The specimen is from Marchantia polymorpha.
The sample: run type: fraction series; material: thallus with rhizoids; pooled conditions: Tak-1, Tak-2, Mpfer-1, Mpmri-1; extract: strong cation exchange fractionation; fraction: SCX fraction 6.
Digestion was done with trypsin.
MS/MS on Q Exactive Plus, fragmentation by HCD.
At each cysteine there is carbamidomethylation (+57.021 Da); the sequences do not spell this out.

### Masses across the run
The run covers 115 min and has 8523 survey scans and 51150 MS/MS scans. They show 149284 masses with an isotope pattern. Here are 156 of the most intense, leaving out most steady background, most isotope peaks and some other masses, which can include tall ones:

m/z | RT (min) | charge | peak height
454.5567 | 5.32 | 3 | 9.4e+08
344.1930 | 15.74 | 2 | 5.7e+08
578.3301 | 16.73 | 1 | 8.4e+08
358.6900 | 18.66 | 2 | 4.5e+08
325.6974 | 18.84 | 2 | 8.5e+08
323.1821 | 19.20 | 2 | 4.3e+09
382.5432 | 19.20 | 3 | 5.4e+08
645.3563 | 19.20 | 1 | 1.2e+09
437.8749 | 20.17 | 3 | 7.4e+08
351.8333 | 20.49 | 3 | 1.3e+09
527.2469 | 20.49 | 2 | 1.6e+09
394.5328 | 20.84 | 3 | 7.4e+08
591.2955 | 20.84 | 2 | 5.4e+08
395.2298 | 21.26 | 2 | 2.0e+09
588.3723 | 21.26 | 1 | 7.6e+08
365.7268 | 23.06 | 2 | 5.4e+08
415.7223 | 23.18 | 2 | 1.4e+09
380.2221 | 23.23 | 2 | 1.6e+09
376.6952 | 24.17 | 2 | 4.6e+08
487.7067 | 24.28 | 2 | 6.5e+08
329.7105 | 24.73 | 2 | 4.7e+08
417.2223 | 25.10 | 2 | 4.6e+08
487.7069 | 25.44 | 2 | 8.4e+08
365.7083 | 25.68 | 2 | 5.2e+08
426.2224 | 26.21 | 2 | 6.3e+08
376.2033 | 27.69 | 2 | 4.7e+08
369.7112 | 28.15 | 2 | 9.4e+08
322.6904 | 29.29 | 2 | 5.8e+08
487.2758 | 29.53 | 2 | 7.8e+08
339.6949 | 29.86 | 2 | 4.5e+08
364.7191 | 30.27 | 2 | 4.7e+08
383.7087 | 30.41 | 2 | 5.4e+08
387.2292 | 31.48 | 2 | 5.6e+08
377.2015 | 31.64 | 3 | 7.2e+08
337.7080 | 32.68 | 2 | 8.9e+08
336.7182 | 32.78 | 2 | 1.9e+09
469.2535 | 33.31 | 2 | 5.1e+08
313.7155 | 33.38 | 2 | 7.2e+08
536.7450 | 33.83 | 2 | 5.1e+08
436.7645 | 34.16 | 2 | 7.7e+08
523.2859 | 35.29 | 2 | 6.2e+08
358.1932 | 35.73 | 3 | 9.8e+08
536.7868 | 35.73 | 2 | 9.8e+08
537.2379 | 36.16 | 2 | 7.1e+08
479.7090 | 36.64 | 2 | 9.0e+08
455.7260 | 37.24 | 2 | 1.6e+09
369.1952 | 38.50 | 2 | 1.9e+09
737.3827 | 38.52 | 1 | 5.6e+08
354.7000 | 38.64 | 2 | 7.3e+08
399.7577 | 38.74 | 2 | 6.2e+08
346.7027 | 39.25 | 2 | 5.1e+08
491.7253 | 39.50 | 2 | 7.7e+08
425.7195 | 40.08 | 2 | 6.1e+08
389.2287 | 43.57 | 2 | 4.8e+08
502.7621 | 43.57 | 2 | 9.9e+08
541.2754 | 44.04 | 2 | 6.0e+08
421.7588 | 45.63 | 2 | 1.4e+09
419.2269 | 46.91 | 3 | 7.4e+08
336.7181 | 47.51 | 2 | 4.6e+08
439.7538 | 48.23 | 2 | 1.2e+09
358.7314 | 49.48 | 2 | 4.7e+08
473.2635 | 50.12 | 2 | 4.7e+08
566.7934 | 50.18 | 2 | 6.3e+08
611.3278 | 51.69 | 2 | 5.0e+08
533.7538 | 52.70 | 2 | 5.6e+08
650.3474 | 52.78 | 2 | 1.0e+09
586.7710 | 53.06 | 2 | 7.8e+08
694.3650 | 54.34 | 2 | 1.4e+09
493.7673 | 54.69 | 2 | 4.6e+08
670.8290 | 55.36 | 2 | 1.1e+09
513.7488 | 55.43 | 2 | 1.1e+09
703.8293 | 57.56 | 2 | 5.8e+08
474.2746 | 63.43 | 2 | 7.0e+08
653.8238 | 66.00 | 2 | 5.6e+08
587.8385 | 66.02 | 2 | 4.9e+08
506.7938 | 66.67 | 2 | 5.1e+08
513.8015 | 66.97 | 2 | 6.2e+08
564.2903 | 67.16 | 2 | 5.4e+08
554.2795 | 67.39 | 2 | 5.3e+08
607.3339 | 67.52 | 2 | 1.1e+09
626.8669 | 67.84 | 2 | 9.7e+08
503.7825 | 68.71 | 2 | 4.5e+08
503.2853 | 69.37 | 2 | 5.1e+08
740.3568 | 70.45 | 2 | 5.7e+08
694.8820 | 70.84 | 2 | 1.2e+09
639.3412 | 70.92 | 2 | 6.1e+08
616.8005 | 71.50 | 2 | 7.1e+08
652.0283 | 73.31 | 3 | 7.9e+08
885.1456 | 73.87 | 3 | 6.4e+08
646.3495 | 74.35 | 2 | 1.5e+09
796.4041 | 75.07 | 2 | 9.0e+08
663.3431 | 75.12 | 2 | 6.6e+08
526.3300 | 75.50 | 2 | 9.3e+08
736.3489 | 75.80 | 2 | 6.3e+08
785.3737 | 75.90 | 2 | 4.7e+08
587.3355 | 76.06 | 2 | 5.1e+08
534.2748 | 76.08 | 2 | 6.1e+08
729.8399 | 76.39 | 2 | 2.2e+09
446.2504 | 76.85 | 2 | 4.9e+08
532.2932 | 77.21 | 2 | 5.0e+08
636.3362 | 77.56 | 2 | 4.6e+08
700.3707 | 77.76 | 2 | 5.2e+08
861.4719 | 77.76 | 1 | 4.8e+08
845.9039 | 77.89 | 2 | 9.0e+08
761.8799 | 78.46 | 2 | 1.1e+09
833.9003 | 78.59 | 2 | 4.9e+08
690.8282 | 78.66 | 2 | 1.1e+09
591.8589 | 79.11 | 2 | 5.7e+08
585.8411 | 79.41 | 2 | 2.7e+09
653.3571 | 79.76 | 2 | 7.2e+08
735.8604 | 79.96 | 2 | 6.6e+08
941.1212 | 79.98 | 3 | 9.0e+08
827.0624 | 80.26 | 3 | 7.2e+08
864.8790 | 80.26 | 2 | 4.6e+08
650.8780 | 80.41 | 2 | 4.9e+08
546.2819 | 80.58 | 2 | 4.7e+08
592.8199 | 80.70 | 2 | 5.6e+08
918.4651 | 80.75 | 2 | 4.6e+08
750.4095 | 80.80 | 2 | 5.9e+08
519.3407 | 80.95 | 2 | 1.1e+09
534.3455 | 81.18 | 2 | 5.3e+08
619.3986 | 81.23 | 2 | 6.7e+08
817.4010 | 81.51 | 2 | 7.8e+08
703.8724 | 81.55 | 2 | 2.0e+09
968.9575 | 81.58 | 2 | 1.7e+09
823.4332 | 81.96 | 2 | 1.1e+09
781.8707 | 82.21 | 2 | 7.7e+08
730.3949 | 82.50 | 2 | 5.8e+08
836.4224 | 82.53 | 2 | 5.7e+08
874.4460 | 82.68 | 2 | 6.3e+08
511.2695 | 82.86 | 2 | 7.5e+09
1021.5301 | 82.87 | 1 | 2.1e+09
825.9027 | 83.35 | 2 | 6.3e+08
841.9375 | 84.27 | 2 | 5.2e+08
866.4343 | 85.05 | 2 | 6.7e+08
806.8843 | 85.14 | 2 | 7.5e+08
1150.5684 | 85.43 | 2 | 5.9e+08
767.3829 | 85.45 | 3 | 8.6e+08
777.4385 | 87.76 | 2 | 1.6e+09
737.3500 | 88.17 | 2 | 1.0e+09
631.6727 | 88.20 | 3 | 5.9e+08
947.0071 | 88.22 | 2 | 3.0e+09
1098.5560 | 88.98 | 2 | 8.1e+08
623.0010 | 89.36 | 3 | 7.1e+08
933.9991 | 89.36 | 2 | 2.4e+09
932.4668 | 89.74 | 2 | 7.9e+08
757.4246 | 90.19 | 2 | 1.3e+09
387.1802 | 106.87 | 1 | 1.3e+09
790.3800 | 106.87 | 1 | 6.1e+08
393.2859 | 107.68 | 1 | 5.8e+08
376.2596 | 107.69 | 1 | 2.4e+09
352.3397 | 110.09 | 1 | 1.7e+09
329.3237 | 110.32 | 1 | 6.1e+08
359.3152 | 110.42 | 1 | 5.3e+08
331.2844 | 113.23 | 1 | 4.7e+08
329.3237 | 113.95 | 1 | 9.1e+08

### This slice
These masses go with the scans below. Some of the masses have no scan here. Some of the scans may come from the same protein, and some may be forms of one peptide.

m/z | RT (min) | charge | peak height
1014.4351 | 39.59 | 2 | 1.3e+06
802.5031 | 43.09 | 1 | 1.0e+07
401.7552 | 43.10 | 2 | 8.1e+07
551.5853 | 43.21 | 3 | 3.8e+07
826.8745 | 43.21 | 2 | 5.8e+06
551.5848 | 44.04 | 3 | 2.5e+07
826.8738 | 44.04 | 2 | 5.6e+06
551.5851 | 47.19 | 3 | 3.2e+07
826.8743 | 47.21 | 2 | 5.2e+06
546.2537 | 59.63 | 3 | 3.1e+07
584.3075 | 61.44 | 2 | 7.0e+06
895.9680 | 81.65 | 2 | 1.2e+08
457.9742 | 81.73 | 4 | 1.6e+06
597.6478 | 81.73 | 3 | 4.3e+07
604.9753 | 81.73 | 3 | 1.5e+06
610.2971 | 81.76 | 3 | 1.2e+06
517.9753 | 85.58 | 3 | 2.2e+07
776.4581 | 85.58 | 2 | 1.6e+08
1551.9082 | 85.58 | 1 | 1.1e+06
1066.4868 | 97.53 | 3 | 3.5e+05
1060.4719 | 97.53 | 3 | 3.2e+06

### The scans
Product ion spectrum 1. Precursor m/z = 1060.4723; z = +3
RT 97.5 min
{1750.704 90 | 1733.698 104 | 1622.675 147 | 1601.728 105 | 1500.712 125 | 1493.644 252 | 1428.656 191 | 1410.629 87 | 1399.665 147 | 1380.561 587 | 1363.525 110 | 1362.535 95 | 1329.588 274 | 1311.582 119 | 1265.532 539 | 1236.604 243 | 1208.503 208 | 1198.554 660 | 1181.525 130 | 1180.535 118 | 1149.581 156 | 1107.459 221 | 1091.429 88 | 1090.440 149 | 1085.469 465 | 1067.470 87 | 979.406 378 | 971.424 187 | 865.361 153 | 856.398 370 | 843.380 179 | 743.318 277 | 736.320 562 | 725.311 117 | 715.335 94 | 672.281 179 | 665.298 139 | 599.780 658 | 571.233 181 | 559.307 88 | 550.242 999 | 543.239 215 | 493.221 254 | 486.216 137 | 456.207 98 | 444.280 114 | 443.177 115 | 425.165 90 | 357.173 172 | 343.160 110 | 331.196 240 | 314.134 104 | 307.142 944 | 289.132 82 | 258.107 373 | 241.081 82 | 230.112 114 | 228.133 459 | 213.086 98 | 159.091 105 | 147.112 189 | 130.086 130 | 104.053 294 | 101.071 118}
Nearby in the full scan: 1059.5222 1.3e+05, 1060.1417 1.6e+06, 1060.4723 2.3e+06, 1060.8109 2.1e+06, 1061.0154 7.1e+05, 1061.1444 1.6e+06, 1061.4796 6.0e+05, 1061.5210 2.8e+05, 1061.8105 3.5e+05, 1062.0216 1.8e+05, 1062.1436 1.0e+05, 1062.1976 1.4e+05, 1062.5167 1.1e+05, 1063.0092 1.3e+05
Sequences that fit:
* DPTEQTALDNLMVQELDGTQNEWGWCK selected as M+1: 0.90
* PDTEQTALDNLMVQELDGTQNEWGWCK selected as M+1: 0.05
From: phosphopyruvate hydratase (AXG93_1783s1050, A0A176VF03)
Peaks accounted for, assuming the first: 101.071: Q immonium, 104.053: M immonium, 130.086: y1-NH3, 147.112: y1, 159.091: W immonium, 213.086: b2, 228.133: NL internal, 230.112: QT internal, 258.107: EQ internal, 289.132: y2-H2O, 307.142: y2, 314.134: b3, 343.160: LDN internal, 357.173: VQE internal, 425.165: b4-H2O, 443.177: b4, 456.207: PTEQ internal, 486.216: QELD internal, 493.221: y3, 543.239: a5, 550.242: y4, 571.233: b5, 672.281: b6, 725.311: b7-H2O, 736.320: y5, 743.318: b7, 856.398: b8, 865.361: y6, 971.424: b9, 979.406: y7, 1085.469: b10, 1090.440: y8-NH3, 1107.459: y8, 1180.535: b11-H2O, 1181.525: b11-NH3, 1198.554: b11, 1208.503: y9, 1265.532: y10, 1311.582: b12-H2O, 1329.588: b12, 1362.535: y11-H2O, 1363.525: y11-NH3, 1380.561: y11, 1428.656: b13, 1493.644: y12, 1622.675: y13

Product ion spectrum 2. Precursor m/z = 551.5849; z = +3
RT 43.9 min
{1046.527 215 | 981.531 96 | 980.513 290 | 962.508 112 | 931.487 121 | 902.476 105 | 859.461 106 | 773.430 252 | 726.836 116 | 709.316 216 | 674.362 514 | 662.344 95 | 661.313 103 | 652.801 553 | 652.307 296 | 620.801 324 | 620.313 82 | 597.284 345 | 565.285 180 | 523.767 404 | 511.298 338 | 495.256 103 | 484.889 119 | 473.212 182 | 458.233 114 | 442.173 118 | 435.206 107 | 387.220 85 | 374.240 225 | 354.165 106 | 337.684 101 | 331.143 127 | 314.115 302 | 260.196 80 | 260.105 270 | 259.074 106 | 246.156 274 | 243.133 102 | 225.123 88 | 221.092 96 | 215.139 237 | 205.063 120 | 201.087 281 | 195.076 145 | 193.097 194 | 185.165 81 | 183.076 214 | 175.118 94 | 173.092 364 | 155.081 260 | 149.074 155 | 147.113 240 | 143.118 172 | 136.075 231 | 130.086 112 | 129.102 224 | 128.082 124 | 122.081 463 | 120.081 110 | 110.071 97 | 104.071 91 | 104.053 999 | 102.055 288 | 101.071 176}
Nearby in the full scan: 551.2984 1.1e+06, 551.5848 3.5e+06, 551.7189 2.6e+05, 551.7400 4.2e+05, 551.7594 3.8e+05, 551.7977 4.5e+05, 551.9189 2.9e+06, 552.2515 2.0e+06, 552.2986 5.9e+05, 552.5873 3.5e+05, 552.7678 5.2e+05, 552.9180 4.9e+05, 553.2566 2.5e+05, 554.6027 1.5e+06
Sequences that fit:
* EAMQM[Oxidation]GSEVYHNLK: 0.99
From: phosphopyruvate hydratase (AXG93_1783s1050, A0A176VF03)
Peaks accounted for: 101.071: Q immonium, 102.055: a1, 104.053: M immonium, 110.071: H immonium, 129.102: y1-H2O, 130.086: y1-NH3, 136.075: Y immonium, 147.113: y1, 173.092: a2, 183.076: b2-H2O, 201.087: b2, 205.063: M[Oxidation]G internal, 260.105: MQ internal, 260.196: y2, 314.115: b3-H2O, 331.143: AMQ internal, 337.684: y5++, 374.240: y3, 387.220: y6++, 442.173: b4-H2O, 484.889: y12+++, 495.256: y8++, 511.298: y4, 523.767: y9++, 565.285: y10-CH4SO++, 597.284: y10++, 652.307: y11-H2O++, 652.801: y11-NH3++, 661.313: y11++, 674.362: y5, 726.836: y12++, 773.430: y6, 902.476: y7, 1046.527: y9

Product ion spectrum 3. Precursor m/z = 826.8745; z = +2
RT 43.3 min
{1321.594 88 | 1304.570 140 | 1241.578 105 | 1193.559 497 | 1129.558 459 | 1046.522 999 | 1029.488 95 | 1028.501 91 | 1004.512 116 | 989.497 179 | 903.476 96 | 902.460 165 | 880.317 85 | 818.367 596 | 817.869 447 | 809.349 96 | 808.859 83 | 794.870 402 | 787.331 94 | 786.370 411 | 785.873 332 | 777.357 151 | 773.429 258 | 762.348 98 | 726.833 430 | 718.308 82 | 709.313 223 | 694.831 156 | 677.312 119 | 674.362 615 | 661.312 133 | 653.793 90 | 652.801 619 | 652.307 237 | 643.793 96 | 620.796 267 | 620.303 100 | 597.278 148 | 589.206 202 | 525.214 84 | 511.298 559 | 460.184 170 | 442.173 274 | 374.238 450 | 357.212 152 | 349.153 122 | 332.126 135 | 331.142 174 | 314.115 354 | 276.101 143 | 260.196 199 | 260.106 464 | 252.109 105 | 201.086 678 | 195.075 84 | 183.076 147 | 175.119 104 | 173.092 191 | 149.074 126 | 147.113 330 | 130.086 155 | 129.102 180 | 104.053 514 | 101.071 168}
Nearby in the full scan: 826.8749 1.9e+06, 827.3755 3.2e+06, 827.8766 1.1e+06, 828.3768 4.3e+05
Same neutral mass as scan 2, in a different charge state. Recurring here: that scan's y4, y5, y6, y7, y9, y10++, y11++ and y12++.
Sequences that fit:
* EAMQM[Oxidation]GSEVYHNLK: 0.99
From: phosphopyruvate hydratase (AXG93_1783s1050, A0A176VF03)
Peaks accounted for: 101.071: Q immonium, 104.053: M immonium, 129.102: y1-H2O, 130.086: y1-NH3, 147.113: y1, 173.092: a2, 183.076: b2-H2O, 201.086: b2, 252.109: HN internal, 260.106: MQ internal, 260.196: y2, 276.101: QM[Oxidation] internal, 314.115: b3-H2O, 331.142: AMQ internal, 332.126: b3, 357.212: y3-NH3, 374.238: y3, 442.173: b4-H2O, 460.184: b4, 511.298: y4, 589.206: b5-H2O, 597.278: y10++, 652.307: y11-H2O++, 652.801: y11-NH3++, 661.312: y11++, 674.362: y5, 694.831: y12-CH4SO++, 718.308: y12-NH3++, 726.833: y12++, 762.348: y13++, 773.429: y6, 794.870: prec-CH4SO++, 817.869: prec-H2O++, 818.367: prec-NH3++, 880.317: b8, 902.460: y7, 989.497: y8, 1028.501: y9-H2O, 1029.488: y9-NH3, 1046.522: y9, 1129.558: y10-CH4SO, 1193.559: y10

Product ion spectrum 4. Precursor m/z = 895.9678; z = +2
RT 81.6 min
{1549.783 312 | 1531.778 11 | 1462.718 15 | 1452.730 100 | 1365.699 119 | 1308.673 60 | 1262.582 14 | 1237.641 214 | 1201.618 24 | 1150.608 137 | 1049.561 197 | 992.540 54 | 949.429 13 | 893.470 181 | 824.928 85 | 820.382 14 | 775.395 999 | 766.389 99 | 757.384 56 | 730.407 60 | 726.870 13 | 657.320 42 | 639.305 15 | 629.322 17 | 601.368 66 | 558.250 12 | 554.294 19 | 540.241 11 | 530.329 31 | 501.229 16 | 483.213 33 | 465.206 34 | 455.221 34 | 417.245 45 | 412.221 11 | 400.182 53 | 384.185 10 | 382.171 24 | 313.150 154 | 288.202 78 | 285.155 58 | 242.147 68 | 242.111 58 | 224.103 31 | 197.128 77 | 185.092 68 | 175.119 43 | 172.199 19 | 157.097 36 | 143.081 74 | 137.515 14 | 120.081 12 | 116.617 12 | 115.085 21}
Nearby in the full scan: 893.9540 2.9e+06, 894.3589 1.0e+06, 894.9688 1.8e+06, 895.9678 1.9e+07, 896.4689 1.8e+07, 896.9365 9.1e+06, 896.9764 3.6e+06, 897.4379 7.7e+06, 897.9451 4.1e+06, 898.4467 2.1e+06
Sequences that fit:
* AAVPSGASTGVYEALELR: 0.99
From: phosphopyruvate hydratase (AXG93_1783s1050, A0A176VF03)
Peaks accounted for: 115.085: a2, 143.081: b2, 157.097: GV internal, 175.119: y1, 185.092: PS internal, 197.128: VP internal, 224.103: PSG-H2O internal, 242.111: PSG internal, 242.147: b3, 288.202: y2, 313.150: PSGA internal, 400.182: PSGAS internal, 417.245: y3, 501.229: PSGAST internal, 530.329: y4, 554.294: b7, 601.368: y5, 726.870: y14++, 730.407: y6, 766.389: y15-H2O++, 775.395: y15++, 824.928: y16++, 893.470: y7, 992.540: y8, 1049.561: y9, 1150.608: y10, 1237.641: y11, 1308.673: y12, 1365.699: y13, 1452.730: y14, 1531.778: y15-H2O, 1549.783: y15

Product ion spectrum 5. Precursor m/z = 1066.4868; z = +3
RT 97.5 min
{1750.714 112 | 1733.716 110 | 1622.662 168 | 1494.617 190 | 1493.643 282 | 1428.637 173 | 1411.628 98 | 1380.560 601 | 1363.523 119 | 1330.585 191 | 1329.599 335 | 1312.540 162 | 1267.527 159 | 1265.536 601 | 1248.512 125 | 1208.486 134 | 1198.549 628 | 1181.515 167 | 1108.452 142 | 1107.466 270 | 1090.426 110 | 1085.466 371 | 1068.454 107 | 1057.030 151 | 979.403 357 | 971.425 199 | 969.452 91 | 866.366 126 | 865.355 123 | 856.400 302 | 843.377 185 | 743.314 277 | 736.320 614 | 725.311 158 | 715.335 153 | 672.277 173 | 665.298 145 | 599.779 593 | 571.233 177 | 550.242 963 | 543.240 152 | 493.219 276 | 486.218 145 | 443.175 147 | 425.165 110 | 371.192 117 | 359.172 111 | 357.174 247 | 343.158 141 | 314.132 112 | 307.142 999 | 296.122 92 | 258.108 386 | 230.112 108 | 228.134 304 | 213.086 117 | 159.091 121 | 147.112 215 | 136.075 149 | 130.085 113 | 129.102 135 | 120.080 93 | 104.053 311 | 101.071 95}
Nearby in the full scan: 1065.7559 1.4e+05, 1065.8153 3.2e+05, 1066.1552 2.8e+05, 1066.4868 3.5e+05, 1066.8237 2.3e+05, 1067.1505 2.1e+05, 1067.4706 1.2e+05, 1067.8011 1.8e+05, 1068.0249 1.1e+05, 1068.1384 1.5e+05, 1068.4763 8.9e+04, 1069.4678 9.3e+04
Sequences that fit:
* DPTEQTALDNLM[Oxidation]VQELDGTQNEWGWCK selected as M+3: 0.90
From: phosphopyruvate hydratase (AXG93_1783s1050, A0A176VF03)
Peaks accounted for: 101.071: Q immonium, 104.053: M immonium, 129.102: y1-H2O, 130.085: y1-NH3, 147.112: y1, 159.091: W immonium, 213.086: b2, 228.134: NL internal, 230.112: QT internal, 258.108: EQ internal, 296.122: b3-H2O, 307.142: y2, 314.132: b3, 343.158: LDN internal, 357.174: VQE internal, 371.192: QEL internal, 425.165: b4-H2O, 443.175: b4, 486.218: QELD internal, 493.219: y3, 543.240: a5, 550.242: y4, 571.233: b5, 672.277: b6, 725.311: b7-H2O, 736.320: y5, 743.314: b7, 856.400: b8, 865.355: y6, 866.366: y6 isotope, 971.425: b9, 979.403: y7, 1085.466: b10, 1090.426: y8-NH3, 1107.466: y8, 1181.515: b11-NH3, 1198.549: b11, 1248.512: y10-NH3, 1265.536: y10, 1363.523: y11-NH3, 1380.560: y11, 1493.643: y12, 1733.716: y14-NH3

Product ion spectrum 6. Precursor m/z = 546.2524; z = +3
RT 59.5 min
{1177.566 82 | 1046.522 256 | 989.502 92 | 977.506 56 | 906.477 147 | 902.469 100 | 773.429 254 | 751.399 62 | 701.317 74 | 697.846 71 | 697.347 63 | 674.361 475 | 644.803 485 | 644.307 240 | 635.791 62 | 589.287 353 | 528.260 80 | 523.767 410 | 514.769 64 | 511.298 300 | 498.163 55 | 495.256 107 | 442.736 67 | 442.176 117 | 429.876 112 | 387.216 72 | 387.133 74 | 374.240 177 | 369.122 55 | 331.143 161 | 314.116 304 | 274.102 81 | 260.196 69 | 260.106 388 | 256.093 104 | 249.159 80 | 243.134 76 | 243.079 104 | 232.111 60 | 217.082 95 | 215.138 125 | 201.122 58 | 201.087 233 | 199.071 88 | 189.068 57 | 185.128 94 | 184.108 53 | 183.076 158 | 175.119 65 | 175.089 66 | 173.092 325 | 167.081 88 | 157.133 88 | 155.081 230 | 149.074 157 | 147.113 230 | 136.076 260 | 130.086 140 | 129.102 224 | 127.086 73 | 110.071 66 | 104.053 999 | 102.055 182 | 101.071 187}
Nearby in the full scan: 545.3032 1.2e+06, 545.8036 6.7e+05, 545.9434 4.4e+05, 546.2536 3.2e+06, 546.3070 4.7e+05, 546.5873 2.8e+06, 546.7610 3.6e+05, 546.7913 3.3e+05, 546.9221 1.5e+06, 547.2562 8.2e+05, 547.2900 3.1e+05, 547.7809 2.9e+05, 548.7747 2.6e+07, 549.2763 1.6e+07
Compared with scan 2, this peptide measures about 16.00 Da lighter. Recurring here: scan 2's y4, y5, y6, y6++, y7, y8++, y9 and y9++. Moved by the same mass, divided by the ion's charge: that scan's y10++ to 589.287.
Sequences that fit:
* EAMQMGSEVYHNLK: 0.99
From: phosphopyruvate hydratase (AXG93_1783s1050, A0A176VF03)
Peaks accounted for: 101.071: Q immonium, 102.055: a1, 104.053: M immonium, 110.071: H immonium, 129.102: y1-H2O, 130.086: y1-NH3, 136.076: Y immonium, 147.113: y1, 173.092: a2, 183.076: b2-H2O, 189.068: MG internal, 199.071: SE-H2O internal, 201.087: b2, 217.082: SE internal, 232.111: MQ-CO internal, 256.093: GSE-H2O internal, 260.106: MQ internal, 260.196: y2, 274.102: GSE internal, 314.116: b3-H2O, 331.143: AMQ internal, 374.240: y3, 387.216: y6++, 442.176: b4-H2O, 442.736: y7-H2O++, 495.256: y8++, 511.298: y4, 523.767: y9++, 589.287: y10++, 644.307: y11-H2O++, 644.803: y11-NH3++, 674.361: y5, 773.429: y6, 902.469: y7, 989.502: y8, 1046.522: y9, 1177.566: y10

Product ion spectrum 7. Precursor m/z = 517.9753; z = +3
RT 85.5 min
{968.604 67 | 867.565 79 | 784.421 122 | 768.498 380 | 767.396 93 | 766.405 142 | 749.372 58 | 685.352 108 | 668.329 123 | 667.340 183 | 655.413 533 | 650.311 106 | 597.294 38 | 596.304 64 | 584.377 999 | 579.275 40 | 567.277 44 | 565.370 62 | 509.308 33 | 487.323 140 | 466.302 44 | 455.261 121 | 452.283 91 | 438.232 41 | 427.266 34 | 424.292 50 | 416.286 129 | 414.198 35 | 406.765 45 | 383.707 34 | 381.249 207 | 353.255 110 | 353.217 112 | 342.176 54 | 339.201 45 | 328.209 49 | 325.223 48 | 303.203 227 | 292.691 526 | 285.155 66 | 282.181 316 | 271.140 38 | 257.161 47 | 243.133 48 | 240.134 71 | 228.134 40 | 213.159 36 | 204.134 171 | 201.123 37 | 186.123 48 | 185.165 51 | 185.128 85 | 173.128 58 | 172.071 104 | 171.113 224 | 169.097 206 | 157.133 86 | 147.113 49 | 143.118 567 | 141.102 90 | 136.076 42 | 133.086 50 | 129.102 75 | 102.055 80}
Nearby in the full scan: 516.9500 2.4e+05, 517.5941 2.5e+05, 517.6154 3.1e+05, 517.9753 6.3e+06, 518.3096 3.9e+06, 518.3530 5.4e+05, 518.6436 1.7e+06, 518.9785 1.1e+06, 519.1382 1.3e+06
Sequences that fit:
* AVGNIETVIAPALVGK: 0.99
From: phosphopyruvate hydratase (AXG93_1783s1050, A0A176VF03)
Peaks accounted for: 102.055: E immonium, 129.102: y1-H2O, 141.102: AP-CO internal, 143.118: a2, 147.113: y1, 157.133: IA-CO internal, 169.097: AP internal, 171.113: b2, 172.071: GN internal, 173.128: TV-CO internal, 185.128: IA internal, 185.165: VI-CO internal, 186.123: y2-H2O, 201.123: TV internal, 204.134: y2, 213.159: VI internal, 228.134: b3, 240.134: APA internal, 243.133: IE internal, 271.140: VGN internal, 282.181: IAP internal, 285.155: GNI internal, 292.691: y6++, 303.203: y3, 328.209: y7++, 342.176: b4, 353.217: IAPA internal, 381.249: VIAP internal, 414.198: GNIE internal, 416.286: y4, 427.266: a5, 438.232: b5-NH3, 455.261: b5, 487.323: y5, 567.277: b6-NH3, 584.377: y6, 655.413: y7, 667.340: b7-H2O, 668.329: b7-NH3, 685.352: b7, 766.405: b8-H2O, 767.396: b8-NH3, 768.498: y8, 784.421: b8, 867.565: y9, 968.604: y10

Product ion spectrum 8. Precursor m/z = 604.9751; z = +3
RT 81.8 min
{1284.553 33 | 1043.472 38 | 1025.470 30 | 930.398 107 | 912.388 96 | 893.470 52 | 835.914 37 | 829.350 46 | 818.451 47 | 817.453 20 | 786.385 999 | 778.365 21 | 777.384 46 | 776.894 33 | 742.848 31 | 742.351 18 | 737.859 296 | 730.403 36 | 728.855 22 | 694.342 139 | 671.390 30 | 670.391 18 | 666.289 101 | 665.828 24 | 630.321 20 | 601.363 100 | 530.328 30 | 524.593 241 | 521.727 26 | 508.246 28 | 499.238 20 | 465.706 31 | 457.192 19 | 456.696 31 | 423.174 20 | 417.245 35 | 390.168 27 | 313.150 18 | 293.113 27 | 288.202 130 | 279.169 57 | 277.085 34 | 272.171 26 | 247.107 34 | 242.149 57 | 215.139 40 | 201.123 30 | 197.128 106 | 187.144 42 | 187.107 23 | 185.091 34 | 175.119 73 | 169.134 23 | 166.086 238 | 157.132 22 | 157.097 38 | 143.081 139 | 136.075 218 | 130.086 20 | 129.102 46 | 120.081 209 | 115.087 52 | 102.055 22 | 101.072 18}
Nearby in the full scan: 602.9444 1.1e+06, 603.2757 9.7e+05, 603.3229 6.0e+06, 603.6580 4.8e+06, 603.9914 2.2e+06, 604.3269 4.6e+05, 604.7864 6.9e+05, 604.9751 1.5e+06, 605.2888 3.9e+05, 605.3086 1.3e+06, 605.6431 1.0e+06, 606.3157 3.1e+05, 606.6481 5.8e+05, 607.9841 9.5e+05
Sequences that fit: unassigned

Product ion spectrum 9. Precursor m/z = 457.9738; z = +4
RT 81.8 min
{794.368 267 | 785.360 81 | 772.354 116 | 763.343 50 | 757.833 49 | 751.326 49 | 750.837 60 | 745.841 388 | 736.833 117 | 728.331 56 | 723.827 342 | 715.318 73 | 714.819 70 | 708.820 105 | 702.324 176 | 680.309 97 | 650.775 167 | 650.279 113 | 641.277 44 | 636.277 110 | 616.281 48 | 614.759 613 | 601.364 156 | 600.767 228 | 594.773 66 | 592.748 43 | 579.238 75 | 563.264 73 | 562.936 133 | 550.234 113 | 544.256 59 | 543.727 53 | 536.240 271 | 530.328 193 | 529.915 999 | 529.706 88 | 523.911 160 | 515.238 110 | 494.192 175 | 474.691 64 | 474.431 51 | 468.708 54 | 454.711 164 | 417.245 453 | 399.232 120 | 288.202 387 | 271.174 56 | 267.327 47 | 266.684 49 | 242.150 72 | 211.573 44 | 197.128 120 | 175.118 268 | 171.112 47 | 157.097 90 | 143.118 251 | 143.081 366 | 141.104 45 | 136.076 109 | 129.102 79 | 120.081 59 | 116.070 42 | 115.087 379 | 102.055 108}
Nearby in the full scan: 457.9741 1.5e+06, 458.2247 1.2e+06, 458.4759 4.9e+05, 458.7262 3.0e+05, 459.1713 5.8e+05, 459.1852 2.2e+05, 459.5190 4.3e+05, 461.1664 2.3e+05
Relative to scan 4, the neutral mass is about 37.95 Da heavier. Recurring here: scan 4's b2, b3, y1, y2, y3, y4 and y5. Shifted by that mass, divided by the ion's charge: scan 4's y14++ to 745.841, y15++ to 794.368.
Sequences that fit:
* AAVPSGASTGVYEALELR with a calcium ion in place of two protons (+37.947 Da) (unlocalised): 0.90
From: phosphopyruvate hydratase (AXG93_1783s1050, A0A176VF03)
Peaks accounted for: 102.055: E immonium, 115.087: a2, 136.076: Y immonium, 143.081: b2, 175.118: y1, 242.150: b3, 271.174: y2-NH3, 288.202: y2, 399.232: y3-H2O, 417.245: y3, 530.328: y4, 544.256: y9++, 601.364: y5, 702.324: y13++, 736.833: y14-H2O++, 745.841: y14++, 751.326: y6-NH3, 785.360: y15-H2O++, 794.368: y15++

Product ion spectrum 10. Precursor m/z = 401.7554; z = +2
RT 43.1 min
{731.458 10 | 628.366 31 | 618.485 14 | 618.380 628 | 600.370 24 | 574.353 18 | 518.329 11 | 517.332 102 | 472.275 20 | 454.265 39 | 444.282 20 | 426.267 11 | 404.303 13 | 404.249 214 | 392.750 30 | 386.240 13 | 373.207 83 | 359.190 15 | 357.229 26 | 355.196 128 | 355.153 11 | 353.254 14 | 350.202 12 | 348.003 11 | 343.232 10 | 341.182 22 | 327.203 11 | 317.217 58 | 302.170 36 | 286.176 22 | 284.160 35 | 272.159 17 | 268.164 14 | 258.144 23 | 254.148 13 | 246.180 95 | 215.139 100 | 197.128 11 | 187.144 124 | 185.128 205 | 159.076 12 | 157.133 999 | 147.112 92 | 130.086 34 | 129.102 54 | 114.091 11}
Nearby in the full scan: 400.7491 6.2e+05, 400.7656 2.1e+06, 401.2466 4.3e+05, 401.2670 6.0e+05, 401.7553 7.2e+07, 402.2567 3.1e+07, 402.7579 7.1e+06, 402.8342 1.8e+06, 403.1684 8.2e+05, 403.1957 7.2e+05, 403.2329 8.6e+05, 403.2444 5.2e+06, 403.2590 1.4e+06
Sequences that fit:
* AITISAVK: 0.99
From: phosphopyruvate hydratase (AXG93_1783s1050, A0A176VF03)
Peaks accounted for: 129.102: y1-H2O, 130.086: y1-NH3, 147.112: y1, 157.133: a2, 159.076: SA internal, 185.128: b2, 187.144: IT-CO internal, 197.128: IT-H2O internal, 215.139: IT internal, 246.180: y2, 254.148: ISA-H2O internal, 258.144: SAV internal, 268.164: b3-H2O, 272.159: ISA internal, 284.160: TIS-H2O internal, 286.176: b3, 302.170: TIS internal, 317.217: y3, 357.229: y7-H2O++, 373.207: TISA internal, 386.240: y4-H2O, 392.750: prec-H2O++, 404.249: y4, 517.332: y5, 600.370: y6-H2O, 618.380: y6, 731.458: y7

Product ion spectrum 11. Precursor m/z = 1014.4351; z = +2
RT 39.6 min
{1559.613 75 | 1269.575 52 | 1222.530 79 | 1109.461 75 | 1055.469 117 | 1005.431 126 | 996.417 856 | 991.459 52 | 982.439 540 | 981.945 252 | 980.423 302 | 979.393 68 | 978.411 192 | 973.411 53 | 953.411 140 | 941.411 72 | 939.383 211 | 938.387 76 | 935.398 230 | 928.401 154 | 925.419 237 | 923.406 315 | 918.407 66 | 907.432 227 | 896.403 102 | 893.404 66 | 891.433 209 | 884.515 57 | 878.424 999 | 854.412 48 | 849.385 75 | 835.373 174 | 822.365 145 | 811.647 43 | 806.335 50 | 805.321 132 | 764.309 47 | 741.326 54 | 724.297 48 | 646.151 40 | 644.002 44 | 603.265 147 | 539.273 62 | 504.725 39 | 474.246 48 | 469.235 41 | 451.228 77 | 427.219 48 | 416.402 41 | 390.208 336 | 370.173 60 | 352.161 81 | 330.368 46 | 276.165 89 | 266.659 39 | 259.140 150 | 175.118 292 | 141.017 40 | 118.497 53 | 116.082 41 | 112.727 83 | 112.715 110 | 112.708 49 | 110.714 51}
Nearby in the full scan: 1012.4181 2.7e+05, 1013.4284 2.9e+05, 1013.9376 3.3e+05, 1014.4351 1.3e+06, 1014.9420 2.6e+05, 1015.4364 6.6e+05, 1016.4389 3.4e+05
Sequences that fit:
* GNPTVECDVHLSDGSM[Oxidation]HR selected as M+1: 0.85
From: phosphopyruvate hydratase (AXG93_1783s1050, A0A176VF03)
Peaks accounted for: 175.118: y1, 352.161: b4-H2O, 370.173: b4, 451.228: b5-H2O, 469.235: b5, 603.265: y5, 741.326: b14++, 805.321: y7, 854.412: y8-CH4SO, 896.403: y16-CH4SO++, 918.407: y8, 928.401: y16++, 1005.431: prec-NH3++, 1055.469: y9, 1109.461: b10, 1222.530: b11, 1269.575: y11

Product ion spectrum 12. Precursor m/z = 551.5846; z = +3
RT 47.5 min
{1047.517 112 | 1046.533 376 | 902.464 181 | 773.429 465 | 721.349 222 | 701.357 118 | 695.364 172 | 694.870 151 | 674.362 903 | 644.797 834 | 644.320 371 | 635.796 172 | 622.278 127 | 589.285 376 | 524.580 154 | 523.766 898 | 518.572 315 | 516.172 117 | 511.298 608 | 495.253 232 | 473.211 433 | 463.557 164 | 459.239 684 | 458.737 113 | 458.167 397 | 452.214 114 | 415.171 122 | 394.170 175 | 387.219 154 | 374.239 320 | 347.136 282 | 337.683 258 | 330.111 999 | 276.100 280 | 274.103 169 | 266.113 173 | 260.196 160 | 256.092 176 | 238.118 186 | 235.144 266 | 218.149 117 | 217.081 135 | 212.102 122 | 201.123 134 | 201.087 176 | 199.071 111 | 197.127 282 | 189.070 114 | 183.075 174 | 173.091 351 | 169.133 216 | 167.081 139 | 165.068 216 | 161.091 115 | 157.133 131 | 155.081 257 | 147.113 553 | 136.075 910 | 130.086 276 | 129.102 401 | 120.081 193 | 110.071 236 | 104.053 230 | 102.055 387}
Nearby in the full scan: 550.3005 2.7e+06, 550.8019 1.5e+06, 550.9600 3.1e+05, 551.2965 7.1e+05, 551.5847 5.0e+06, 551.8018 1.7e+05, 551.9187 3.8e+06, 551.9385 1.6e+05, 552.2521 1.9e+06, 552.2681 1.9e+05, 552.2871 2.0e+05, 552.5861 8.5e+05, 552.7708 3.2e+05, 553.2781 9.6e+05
The same precursor as scan 2, but 4 min later. A modification may sit on another residue here, which would move the fragments between the two sites. Recurring here: scan 2's y5, y5++, y6, y6++, y7, y8++, y9 and y9++.
Sequences that fit:
* EAM[Oxidation]QMGSEVYHNLK: 0.99
From: phosphopyruvate hydratase (AXG93_1783s1050, A0A176VF03)
Peaks accounted for: 102.055: a1, 104.053: M immonium, 110.071: H immonium, 129.102: y1-H2O, 130.086: y1-NH3, 136.075: Y immonium, 147.113: y1, 173.091: a2, 183.075: b2-H2O, 189.070: MG internal, 199.071: SE-H2O internal, 201.087: b2, 217.081: SE internal, 256.092: GSE-H2O internal, 260.196: y2, 274.103: GSE internal, 276.100: M[Oxidation]Q internal, 330.111: b3-H2O, 337.683: y5++, 347.136: AM[Oxidation]Q internal, 374.239: y3, 387.219: y6++, 415.171: YHN internal, 458.167: b4-H2O, 495.253: y8++, 511.298: y4, 523.766: y9++, 589.285: y10++, 644.797: y11-NH3++, 674.362: y5, 773.429: y6, 902.464: y7, 1046.533: y9

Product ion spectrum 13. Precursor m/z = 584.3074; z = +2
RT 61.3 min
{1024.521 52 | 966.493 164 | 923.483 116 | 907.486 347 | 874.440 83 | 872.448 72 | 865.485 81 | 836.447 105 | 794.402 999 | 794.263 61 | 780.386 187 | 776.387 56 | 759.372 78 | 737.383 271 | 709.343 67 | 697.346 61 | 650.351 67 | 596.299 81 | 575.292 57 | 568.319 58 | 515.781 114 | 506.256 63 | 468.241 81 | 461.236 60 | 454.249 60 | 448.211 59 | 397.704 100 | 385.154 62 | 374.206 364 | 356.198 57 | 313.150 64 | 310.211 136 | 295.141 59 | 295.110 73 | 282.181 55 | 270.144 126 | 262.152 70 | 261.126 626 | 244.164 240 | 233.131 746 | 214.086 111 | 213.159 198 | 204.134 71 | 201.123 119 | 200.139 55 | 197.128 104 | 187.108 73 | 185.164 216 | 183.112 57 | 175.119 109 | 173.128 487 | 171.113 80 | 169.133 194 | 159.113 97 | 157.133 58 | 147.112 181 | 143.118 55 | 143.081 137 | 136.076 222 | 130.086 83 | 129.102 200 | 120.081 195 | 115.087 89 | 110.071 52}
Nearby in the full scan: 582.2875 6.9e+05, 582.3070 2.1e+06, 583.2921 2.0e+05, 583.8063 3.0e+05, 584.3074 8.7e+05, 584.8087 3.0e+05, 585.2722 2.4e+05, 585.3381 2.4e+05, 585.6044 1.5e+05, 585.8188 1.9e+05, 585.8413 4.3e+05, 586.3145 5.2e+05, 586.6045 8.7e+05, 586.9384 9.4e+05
Sequences that fit:
* M[Oxidation]ILPTGASSFK: 0.99
From: phosphopyruvate hydratase (AXG93_1783s1050, A0A176VF03)
Peaks accounted for: 120.081: F immonium, 129.102: y1-H2O, 130.086: y1-NH3, 147.112: y1, 197.128: b2-CH4SO, 233.131: a2, 261.126: b2, 270.144: y5++, 310.211: b3-CH4SO, 356.198: b3-H2O, 374.206: b3, 397.704: y8++, 454.249: y9++, 468.241: y4, 575.292: prec-H2O++, 596.299: y6, 697.346: y7, 776.387: y8-H2O, 794.402: y8, 874.440: b9, 907.486: y9

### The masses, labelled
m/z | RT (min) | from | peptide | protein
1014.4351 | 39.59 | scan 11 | GNPTVECDVHLSDGSM[Oxidation]HR selected as M+1 | phosphopyruvate hydratase (A0A176VF03)
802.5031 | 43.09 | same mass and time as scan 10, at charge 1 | AITISAVK | phosphopyruvate hydratase (A0A176VF03)
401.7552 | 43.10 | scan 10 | AITISAVK | phosphopyruvate hydratase (A0A176VF03)
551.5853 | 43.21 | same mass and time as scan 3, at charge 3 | EAMQM[Oxidation]GSEVYHNLK | phosphopyruvate hydratase (A0A176VF03)
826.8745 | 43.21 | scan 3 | EAMQM[Oxidation]GSEVYHNLK | phosphopyruvate hydratase (A0A176VF03)
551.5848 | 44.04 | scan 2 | EAMQM[Oxidation]GSEVYHNLK | phosphopyruvate hydratase (A0A176VF03)
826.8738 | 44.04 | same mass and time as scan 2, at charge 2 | EAMQM[Oxidation]GSEVYHNLK | phosphopyruvate hydratase (A0A176VF03)
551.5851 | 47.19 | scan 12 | EAM[Oxidation]QMGSEVYHNLK | phosphopyruvate hydratase (A0A176VF03)
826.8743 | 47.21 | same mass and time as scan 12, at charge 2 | EAM[Oxidation]QMGSEVYHNLK | phosphopyruvate hydratase (A0A176VF03)
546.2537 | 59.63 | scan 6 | EAMQMGSEVYHNLK | phosphopyruvate hydratase (A0A176VF03)
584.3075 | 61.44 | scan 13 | M[Oxidation]ILPTGASSFK | phosphopyruvate hydratase (A0A176VF03)
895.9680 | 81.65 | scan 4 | AAVPSGASTGVYEALELR | phosphopyruvate hydratase (A0A176VF03)
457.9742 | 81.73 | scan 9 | AAVPSGASTGVYEALELR with a calcium ion in place of two protons (+37.947 Da); the site is not settled | phosphopyruvate hydratase (A0A176VF03)
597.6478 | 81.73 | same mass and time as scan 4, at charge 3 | AAVPSGASTGVYEALELR | phosphopyruvate hydratase (A0A176VF03)
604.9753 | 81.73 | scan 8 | unknown | -
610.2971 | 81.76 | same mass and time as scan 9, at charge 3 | AAVPSGASTGVYEALELR with a calcium ion in place of two protons (+37.947 Da) (unlocalised) | phosphopyruvate hydratase (A0A176VF03)
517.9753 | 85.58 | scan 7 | AVGNIETVIAPALVGK | phosphopyruvate hydratase (A0A176VF03)
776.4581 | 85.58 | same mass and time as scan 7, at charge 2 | AVGNIETVIAPALVGK | phosphopyruvate hydratase (A0A176VF03)
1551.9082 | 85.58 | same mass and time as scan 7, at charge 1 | AVGNIETVIAPALVGK | phosphopyruvate hydratase (A0A176VF03)
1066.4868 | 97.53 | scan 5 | DPTEQTALDNLM[Oxidation]VQELDGTQNEWGWCK selected as M+3 | phosphopyruvate hydratase (A0A176VF03)
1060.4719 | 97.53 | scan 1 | DPTEQTALDNLMVQELDGTQNEWGWCK selected as M+1 | phosphopyruvate hydratase (A0A176VF03)

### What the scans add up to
- Scans 1, 2, 3, 4, 5, 6, 7, 9, 10, 11, 12 and 13: 7 peptides of phosphopyruvate hydratase (AXG93_1783s1050, A0A176VF03). These scans cover residues 180-187, 196-231, 245-287 and 353-377 of its 624 residues.